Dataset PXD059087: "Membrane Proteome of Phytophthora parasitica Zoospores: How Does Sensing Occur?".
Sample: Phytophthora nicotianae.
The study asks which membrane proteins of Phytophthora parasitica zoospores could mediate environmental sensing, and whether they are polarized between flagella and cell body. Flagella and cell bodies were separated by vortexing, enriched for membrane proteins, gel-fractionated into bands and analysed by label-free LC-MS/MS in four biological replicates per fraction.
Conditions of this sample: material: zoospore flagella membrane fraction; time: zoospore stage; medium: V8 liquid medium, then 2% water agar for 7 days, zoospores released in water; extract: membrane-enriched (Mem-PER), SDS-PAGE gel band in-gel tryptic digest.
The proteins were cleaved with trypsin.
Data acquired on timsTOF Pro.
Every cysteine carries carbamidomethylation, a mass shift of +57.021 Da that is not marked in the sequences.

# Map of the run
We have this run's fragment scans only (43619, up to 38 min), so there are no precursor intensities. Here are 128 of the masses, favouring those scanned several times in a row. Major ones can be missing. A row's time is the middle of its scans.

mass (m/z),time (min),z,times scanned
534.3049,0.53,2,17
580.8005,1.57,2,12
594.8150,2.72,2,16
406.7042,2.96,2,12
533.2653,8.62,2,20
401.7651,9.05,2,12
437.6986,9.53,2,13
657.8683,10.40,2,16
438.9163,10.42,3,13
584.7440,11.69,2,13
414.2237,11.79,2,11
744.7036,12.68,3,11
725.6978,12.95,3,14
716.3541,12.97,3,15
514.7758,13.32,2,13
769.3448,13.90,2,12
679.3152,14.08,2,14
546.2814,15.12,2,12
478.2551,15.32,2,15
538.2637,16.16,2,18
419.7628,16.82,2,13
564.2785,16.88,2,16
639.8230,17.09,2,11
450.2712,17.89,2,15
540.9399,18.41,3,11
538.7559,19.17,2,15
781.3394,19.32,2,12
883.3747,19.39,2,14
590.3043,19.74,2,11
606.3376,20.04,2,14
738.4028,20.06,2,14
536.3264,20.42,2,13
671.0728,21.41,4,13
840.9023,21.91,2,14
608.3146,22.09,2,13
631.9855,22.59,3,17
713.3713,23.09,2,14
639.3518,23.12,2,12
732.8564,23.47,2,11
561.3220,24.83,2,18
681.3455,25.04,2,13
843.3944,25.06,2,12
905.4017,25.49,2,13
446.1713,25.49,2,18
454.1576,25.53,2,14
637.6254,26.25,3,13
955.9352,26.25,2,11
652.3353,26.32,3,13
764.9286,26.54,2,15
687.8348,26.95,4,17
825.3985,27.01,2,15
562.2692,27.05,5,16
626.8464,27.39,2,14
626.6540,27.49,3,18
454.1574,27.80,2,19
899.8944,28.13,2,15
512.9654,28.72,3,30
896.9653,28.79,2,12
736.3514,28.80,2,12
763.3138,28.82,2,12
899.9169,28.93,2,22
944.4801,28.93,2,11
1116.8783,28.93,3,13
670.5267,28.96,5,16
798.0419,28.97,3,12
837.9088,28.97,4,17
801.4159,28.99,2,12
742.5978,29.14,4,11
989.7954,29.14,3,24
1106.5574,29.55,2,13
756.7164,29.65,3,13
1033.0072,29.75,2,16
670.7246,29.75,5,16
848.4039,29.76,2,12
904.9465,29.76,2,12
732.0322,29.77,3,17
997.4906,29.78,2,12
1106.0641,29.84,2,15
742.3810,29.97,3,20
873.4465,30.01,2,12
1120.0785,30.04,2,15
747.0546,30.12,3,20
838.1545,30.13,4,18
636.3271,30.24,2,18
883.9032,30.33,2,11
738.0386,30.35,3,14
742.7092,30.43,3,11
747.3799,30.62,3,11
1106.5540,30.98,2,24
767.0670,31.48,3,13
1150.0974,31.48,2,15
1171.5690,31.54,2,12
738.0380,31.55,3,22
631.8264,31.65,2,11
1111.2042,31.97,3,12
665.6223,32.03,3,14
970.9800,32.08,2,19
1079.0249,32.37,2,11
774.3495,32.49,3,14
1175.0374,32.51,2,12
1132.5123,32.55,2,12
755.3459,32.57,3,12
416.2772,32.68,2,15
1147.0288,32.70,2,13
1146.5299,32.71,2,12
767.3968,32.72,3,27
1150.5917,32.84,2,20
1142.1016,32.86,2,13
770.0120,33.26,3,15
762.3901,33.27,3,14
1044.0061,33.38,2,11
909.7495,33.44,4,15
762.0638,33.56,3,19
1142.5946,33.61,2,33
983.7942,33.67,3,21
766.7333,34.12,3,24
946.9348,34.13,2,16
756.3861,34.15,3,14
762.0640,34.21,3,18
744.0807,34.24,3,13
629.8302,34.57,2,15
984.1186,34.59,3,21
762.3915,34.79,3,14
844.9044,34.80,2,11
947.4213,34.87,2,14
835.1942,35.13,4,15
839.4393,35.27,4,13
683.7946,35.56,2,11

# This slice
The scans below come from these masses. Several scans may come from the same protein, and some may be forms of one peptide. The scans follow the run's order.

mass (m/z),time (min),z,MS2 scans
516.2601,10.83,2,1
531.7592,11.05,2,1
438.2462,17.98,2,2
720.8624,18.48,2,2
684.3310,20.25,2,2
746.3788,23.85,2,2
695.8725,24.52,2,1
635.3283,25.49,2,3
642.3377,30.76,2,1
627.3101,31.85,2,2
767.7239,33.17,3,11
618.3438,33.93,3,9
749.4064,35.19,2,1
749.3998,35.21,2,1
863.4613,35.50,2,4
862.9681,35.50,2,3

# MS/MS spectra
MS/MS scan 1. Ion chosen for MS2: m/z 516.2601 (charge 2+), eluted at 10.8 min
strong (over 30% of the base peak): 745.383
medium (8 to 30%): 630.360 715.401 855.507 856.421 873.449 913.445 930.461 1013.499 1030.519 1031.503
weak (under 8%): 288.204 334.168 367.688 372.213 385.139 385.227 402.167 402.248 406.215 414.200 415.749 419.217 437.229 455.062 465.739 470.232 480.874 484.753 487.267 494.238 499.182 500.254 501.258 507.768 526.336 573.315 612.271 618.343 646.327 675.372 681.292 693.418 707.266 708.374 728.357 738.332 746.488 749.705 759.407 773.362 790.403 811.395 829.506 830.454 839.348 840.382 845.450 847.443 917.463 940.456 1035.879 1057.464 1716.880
Fragment ions: 288.20: y2, 402.25: y3, 630.36: y5, 745.38: y6, 873.45: y7, 437.23: y7++, 930.46: y8, 465.74: y8++, 402.17: b4, 385.23: y3-NH3, 500.25: y4-NH3, 728.36: y6-NH3, 856.42: y7-NH3, 913.45: y8-NH3, 385.14: b4-NH3, 612.27: b6-H2O, 840.38: b8-NH3, 414.20: int GQDI
Sequence: TGQDIDNIR [99%]
Protein: Pyruvate kinase (L915_13434, W2GFJ7)

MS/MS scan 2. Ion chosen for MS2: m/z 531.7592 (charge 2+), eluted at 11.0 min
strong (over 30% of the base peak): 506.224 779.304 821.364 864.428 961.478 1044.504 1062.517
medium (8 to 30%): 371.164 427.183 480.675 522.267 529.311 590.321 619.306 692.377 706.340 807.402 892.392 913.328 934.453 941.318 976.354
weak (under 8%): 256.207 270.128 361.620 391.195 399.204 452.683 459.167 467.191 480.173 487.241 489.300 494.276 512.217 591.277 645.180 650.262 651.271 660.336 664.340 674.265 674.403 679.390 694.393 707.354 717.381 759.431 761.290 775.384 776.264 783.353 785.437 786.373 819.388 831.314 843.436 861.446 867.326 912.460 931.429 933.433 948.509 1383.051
Fragment ions: 391.20: y3, 506.22: y4, 619.31: y5, 706.34: y6, 821.36: y7, 934.45: y8, 427.18: b4-NH3, 783.35: b7-H2O, 1062.52: p
Sequence: QLDSIDESR [98%]
Protein: Uncharacterized protein (AM587_10005359, A0A0W8BZA8)

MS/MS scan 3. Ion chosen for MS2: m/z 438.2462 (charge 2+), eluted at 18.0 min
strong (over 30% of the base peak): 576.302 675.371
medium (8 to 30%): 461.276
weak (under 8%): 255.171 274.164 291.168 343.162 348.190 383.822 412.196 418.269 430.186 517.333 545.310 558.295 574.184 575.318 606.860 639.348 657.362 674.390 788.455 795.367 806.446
Fragment ions: 576.30: y7, 675.37: y8, 788.46: y9, 558.30: b7, 657.36: b8, 639.35: b8-H2O
Sequence: SLVSGGGVSI [99%]
Protein: Titin (L915_15094, W2G9Z1)

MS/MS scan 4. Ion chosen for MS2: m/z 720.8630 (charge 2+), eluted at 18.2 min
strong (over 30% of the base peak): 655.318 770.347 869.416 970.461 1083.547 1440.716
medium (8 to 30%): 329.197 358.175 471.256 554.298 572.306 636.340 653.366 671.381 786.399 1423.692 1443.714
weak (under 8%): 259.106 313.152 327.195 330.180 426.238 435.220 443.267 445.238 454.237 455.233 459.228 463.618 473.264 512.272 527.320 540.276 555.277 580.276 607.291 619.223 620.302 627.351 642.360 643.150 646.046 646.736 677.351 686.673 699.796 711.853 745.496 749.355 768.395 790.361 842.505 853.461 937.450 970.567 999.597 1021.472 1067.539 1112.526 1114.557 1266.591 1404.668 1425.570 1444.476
Fragment ions: 329.20: y3, 655.32: y6, 770.35: y7, 869.42: y8, 970.46: y9, 1083.55: y10, 677.35: y13++, 259.11: b3, 358.18: b4, 471.26: b5, 572.31: b6, 671.38: b7, 786.40: b8, 1112.53: b11, 1266.59: b13, 454.24: b5-NH3, 554.30: b6-H2O, 555.28: b6-NH3, 653.37: b7-H2O, 768.40: b8-H2O, 330.18: a4, 711.85: p-H2O++, 1440.72: p
Sequence: SGNVITVDPNDPGR [99%]
Protein: Titin (L915_15094, W2G9Z1)

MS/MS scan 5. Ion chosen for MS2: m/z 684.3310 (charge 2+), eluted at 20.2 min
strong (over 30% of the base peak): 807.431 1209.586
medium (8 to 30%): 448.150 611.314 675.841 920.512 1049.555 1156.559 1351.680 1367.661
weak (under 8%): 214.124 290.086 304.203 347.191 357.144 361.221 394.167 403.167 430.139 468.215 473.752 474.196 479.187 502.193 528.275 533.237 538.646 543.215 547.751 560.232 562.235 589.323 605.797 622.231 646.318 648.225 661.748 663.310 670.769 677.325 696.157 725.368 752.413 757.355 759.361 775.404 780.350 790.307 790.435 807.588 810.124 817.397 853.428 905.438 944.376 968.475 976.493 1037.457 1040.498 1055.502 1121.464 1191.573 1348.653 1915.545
Fragment ions: 347.19: y3, 611.31: y5, 807.43: y7, 920.51: y8, 1049.56: y9, 1209.59: y10, 448.15: b4, 757.36: b7, 1191.57: y10-H2O, 430.14: b4-H2O, 543.22: b5-H2O, 1367.66: p, 403.17: int CEL
Sequence: SACELPVTYEAK [99%]
Protein: Titin (L915_15094, W2G9Z1)

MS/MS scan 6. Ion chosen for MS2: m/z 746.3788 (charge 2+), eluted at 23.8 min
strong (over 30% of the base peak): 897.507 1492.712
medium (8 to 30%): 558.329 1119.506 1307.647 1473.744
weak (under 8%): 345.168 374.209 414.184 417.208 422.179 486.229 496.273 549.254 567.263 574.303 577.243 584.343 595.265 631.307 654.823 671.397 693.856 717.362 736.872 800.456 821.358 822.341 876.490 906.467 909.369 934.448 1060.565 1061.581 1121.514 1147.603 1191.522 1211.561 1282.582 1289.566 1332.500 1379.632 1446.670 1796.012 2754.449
Fragment ions: 558.33: y5, 671.40: y6, 800.46: y7, 897.51: y8, 1060.57: y9, 1147.60: y10, 574.30: y10++, 1307.65: y11, 345.17: b3, 595.27: b5, 821.36: b7, 934.45: b8, 414.18: b4-H2O, 577.24: b5-H2O, 567.26: a5
Sequence: IACSYPELPQSVK [99%]
Protein: Pyruvate kinase (L915_13434, W2GFJ7)

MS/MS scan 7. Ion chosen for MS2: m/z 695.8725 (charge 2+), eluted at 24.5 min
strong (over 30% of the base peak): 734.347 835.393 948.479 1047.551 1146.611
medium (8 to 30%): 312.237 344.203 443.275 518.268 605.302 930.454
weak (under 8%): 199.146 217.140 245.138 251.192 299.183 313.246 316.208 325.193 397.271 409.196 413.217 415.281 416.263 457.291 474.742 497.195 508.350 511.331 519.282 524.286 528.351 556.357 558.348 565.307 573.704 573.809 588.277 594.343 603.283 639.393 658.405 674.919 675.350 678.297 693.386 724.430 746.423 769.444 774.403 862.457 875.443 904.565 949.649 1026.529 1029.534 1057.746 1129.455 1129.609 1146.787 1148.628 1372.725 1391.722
Fragment ions: 518.27: y5, 605.30: y6, 734.35: y7, 835.39: y8, 948.48: y9, 474.74: y9++, 1047.55: y10, 1146.61: y11, 573.81: y11++, 344.20: b3, 443.28: b4, 556.36: b5, 588.28: y6-NH3, 409.20: y8-H2O++, 930.45: y9-H2O, 1029.53: y10-H2O, 565.31: y11-NH3++, 639.39: b6-H2O, 1026.53: b10-H2O, 217.14: a2, 316.21: a3, 199.15: int VV
Sequence: MIVVLTESGNTAR [99%]
Protein: Pyruvate kinase (L915_13434, W2GFJ7)

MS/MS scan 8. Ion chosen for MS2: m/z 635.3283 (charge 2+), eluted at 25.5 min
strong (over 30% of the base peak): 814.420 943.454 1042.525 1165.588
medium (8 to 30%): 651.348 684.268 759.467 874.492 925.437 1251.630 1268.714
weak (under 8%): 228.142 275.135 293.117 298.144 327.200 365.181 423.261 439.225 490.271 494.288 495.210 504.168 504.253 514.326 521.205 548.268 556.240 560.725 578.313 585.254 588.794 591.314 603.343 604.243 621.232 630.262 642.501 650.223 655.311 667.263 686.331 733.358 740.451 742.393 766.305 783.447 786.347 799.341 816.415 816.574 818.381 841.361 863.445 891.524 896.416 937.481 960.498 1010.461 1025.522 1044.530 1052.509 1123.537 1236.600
Fragment ions: 423.26: y3, 651.35: y5, 814.42: y6, 943.45: y7, 1042.53: y8, 578.31: y9++, 327.20: b3, 733.36: b6, 1010.46: b8, 1123.54: b9, 925.44: y7-H2O, 439.23: b4-NH3
Sequence: NLVEYNNYLK [99%]
Protein: Uncharacterized protein (AM587_10005359, A0A0W8BZA8)

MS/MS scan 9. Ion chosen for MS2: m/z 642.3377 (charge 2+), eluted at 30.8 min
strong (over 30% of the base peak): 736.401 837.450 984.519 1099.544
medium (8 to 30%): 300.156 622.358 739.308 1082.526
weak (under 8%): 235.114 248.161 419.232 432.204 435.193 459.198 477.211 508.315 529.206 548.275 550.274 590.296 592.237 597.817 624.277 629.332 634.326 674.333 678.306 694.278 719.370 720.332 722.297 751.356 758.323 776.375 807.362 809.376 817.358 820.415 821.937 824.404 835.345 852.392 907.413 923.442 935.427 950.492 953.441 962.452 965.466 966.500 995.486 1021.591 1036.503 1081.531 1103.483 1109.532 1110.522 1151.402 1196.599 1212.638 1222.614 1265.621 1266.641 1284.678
Fragment ions: 248.16: y2, 508.32: y4, 622.36: y5, 736.40: y6, 837.45: y7, 419.23: y7++, 984.52: y8, 1099.54: y9, 550.27: y9++, 1212.64: y10, 300.16: b3, 548.28: b5, 1036.50: b9, 719.37: y6-NH3, 820.42: y7-NH3, 966.50: y8-H2O, 1081.53: y9-H2O, 1082.53: y9-NH3, 597.82: y10-H2O++, 477.21: int FTNN
Sequence: AIDFTNNFITK [99%]
Protein: ATP synthase subunit alpha (atp1, A0A222AK68)

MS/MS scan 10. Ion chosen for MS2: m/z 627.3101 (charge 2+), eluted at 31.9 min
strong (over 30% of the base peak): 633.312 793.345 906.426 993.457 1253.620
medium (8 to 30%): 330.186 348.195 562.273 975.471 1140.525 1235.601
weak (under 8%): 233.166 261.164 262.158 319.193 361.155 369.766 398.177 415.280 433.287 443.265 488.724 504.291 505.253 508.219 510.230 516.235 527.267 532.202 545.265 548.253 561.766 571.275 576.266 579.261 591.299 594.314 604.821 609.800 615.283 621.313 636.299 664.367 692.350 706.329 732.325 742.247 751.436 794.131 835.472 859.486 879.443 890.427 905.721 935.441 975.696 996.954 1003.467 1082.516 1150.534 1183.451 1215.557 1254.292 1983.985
Fragment ions: 505.25: y4, 562.27: y5, 633.31: y6, 793.35: y7, 906.43: y8, 993.46: y9, 1140.53: y10, 261.16: b2, 348.20: b3, 621.31: b5, 692.35: b6, 935.44: b8, 488.72: y9-NH3++, 561.77: y10-H2O++, 330.19: b3-H2O, 443.27: b4-H2O, 233.17: a2, 1253.62: p, 361.16: int SLC
Sequence: LFSLCAGWGSR [99%]
Protein: Aquaporin-7 (AM587_10000375, A0A0W8CK69)

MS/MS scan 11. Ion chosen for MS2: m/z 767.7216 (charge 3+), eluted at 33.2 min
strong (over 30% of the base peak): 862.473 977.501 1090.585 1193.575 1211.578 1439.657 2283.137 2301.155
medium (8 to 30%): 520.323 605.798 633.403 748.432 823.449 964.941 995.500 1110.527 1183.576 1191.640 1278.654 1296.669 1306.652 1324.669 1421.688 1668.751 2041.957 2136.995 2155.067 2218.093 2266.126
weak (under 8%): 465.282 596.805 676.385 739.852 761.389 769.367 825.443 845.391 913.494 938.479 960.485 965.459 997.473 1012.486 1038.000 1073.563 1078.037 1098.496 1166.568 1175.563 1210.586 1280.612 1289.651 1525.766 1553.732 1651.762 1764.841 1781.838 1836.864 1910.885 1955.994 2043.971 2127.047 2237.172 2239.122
Fragment ions: -
Sequence: unidentified
Part of the spectrum fits: IITHPNFNGNTLDNDIM[Oxidation]LIK (3+, m/z 767.06): 465.28: b4, 633.40: y5, 748.43: y6, 823.45: b7, 862.47: y7, 977.50: y8, 1090.59: y9

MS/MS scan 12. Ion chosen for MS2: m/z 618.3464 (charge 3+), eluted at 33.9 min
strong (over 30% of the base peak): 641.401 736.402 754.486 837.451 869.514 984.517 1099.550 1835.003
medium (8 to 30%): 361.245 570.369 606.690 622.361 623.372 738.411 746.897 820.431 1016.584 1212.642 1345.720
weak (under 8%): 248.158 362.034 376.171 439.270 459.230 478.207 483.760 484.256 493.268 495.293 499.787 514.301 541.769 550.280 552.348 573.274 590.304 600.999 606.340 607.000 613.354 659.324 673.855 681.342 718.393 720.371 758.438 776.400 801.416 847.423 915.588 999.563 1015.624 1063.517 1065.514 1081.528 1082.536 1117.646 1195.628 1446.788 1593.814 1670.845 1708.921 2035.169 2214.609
Against scan 9, this peptide measures about 569.36 Da heavier. Shared peaks include that scan's y2, y5, y6, y7, y8, y9, y9++ and y10. Moved by the same mass: scan 9's b3 to 869.51 (b8 here).
Fragment ions: 248.16: y2, 361.25: y3, 622.36: y5, 736.40: y6, 837.45: y7, 984.52: y8, 1099.55: y9, 550.28: y9++, 1212.64: y10, 570.37: b5, 641.40: b6, 754.49: b7, 869.51: b8, 1016.58: b9, 1345.72: b12, 746.90: b13++, 718.39: y6-H2O, 820.43: y7-NH3, 483.76: y8-H2O++, 484.26: y8-NH3++, 1081.53: y9-H2O, 541.77: y9-NH3++, 439.27: b4-H2O, 552.35: b5-H2O, 999.56: b9-NH3, 499.79: b9-H2O++
Sequence: KLNTLAIDFTNNFITK [99%]
Protein: ATP synthase subunit alpha (atp1, A0A222AK68)

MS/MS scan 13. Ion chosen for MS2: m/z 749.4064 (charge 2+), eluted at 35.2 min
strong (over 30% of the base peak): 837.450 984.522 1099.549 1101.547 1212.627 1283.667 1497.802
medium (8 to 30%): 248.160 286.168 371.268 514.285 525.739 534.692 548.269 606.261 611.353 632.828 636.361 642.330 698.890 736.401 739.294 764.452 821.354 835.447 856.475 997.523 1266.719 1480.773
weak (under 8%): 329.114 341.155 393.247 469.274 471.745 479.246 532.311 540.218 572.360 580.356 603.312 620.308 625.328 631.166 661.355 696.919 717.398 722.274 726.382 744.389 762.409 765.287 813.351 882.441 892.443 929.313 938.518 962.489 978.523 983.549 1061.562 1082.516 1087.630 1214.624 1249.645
Against scan 9, the neutral mass is about 214.14 Da heavier. Recurring here: that scan's y2, y6, y7, y8, y9 and y10. Moved by the same mass: scan 9's b3 to 514.29 (b5 here), b5 to 762.41 (b7 here).
Fragment ions: 248.16: y2, 736.40: y6, 837.45: y7, 984.52: y8, 1099.55: y9, 1212.63: y10, 1283.67: y11, 642.33: y11++, 698.89: y12++, 514.29: b5, 661.36: b6, 762.41: b7, 1082.52: y9-NH3, 744.39: b7-H2O, 1497.80: p
Sequence: TLAIDFTNNFITK [99%]
Protein: ATP synthase subunit alpha (atp1, A0A222AK68)

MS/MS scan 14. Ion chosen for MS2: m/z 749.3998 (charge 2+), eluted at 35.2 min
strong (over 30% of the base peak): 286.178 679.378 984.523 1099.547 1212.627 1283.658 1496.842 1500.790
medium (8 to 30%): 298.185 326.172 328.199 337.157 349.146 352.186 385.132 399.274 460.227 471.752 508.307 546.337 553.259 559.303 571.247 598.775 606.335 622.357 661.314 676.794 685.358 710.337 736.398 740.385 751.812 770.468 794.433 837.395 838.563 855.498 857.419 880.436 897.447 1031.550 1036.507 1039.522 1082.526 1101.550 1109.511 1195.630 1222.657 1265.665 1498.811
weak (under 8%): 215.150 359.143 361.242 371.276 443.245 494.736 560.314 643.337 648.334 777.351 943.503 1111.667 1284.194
Same precursor as scan 13 and at about the same time. Recurring here: scan 13's y6, y8, y9, y10 and y11.
Fragment ions: 361.24: y3, 508.31: y4, 622.36: y5, 736.40: y6, 984.52: y8, 1099.55: y9, 1212.63: y10, 1283.66: y11, 286.18: b3, 1082.53: y9-NH3, 1265.67: y11-H2O, 643.34: b6-H2O, 740.39: p-H2O++
Sequence: TLAIDFTNNFITK [99%]
Protein: ATP synthase subunit alpha (atp1, A0A222AK68)

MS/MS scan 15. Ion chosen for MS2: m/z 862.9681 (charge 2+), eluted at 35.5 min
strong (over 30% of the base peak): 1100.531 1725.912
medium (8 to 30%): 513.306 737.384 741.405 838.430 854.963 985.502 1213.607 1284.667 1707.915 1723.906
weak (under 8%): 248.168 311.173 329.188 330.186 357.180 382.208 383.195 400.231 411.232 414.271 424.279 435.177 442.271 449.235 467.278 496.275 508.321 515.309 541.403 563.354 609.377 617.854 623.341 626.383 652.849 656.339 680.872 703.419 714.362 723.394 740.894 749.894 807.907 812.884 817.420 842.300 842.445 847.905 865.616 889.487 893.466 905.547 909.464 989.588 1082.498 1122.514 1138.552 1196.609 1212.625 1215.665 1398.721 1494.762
Relative to scan 12, the neutral mass is about 128.10 Da lighter. Shared peaks include scan 12's y10. Moved by the same mass: scan 12's b5 to 442.27 (b4 here), b6 to 513.31 (b5 here), b7 to 626.38 (b6 here), b8 to 741.41 (b7 here).
Fragment ions: 508.32: y4, 1212.63: y10, 329.19: b3, 442.27: b4, 513.31: b5, 626.38: b6, 741.41: b7, 1082.50: y9-NH3, 740.89: y13-NH3++, 311.17: b3-H2O, 496.28: b5-NH3, 723.39: b7-H2O, 414.27: a4
Sequence: LNTLAIDFTNNFITK [90%]
Protein: ATP synthase subunit alpha (atp1, A0A222AK68)

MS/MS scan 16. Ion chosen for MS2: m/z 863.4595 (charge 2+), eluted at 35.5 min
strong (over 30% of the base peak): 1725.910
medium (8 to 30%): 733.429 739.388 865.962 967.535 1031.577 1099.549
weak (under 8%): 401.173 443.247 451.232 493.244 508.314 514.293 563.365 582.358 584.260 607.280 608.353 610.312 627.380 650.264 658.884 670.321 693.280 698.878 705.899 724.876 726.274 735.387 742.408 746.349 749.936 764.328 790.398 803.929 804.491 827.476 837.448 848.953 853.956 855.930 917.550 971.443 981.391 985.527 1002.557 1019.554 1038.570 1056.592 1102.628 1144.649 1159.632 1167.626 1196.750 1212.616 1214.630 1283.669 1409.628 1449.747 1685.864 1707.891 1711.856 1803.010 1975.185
Against scan 15, this peptide measures about 0.98 Da heavier. Shared peaks include scan 15's y4 and y10. Moved by the same mass: that scan's b4 to 443.25, b5 to 514.29, b6 to 627.38.
Fragment ions: 508.31: y4, 837.45: y7, 1099.55: y9, 1212.62: y10, 1283.67: y11, 698.88: y12++, 443.25: b4, 514.29: b5, 627.38: b6, 742.41: b7, 1725.91: p
Sequence: LN[Deamidated]TLAIDFTNNFITK [85%]
Protein: ATP synthase subunit alpha (atp1, A0A222AK68)

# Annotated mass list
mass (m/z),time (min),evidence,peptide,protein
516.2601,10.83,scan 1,TGQDIDNIR,Pyruvate kinase (W2GFJ7)
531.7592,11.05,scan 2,QLDSIDESR,Uncharacterized protein (A0A0W8BZA8)
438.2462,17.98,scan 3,SLVSGGGVSI,Titin (W2G9Z1)
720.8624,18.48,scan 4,SGNVITVDPNDPGR,Titin (W2G9Z1)
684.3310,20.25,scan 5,SACELPVTYEAK,Titin (W2G9Z1)
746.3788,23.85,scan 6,IACSYPELPQSVK,Pyruvate kinase (W2GFJ7)
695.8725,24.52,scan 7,MIVVLTESGNTAR,Pyruvate kinase (W2GFJ7)
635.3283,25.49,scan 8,NLVEYNNYLK,Uncharacterized protein (A0A0W8BZA8)
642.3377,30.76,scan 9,AIDFTNNFITK,atp1
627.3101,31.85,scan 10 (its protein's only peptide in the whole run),LFSLCAGWGSR,Aquaporin-7 (A0A0W8CK69) (rests on one peptide)
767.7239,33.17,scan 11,unknown,-
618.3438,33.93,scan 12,KLNTLAIDFTNNFITK,atp1
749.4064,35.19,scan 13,TLAIDFTNNFITK,atp1
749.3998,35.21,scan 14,TLAIDFTNNFITK,atp1
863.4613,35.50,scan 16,LN[Deamidated]TLAIDFTNNFITK,atp1
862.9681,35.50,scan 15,LNTLAIDFTNNFITK,atp1

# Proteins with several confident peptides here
- Scans 1, 6 and 7: 3 peptides of Pyruvate kinase (L915_13434, W2GFJ7). These scans cover residues 131-143, 222-230 and 405-417 of its 505 residues.
- Scans 2 and 8: 2 peptides of Uncharacterized protein (AM587_10005359, A0A0W8BZA8). These scans cover residues 130-139 and 225-233 of its 546 residues.
- Scans 3, 4 and 5: 3 peptides of Titin (L915_15094, W2G9Z1). These scans cover residues 9773-9782 and 10491-10516 of its 10565 residues.
- Scans 9, 12, 13, 14, 15 and 16: 4 peptides of ATP synthase subunit alpha (atp1, A0A222AK68). These scans cover residues 494-509 of its 509 residues.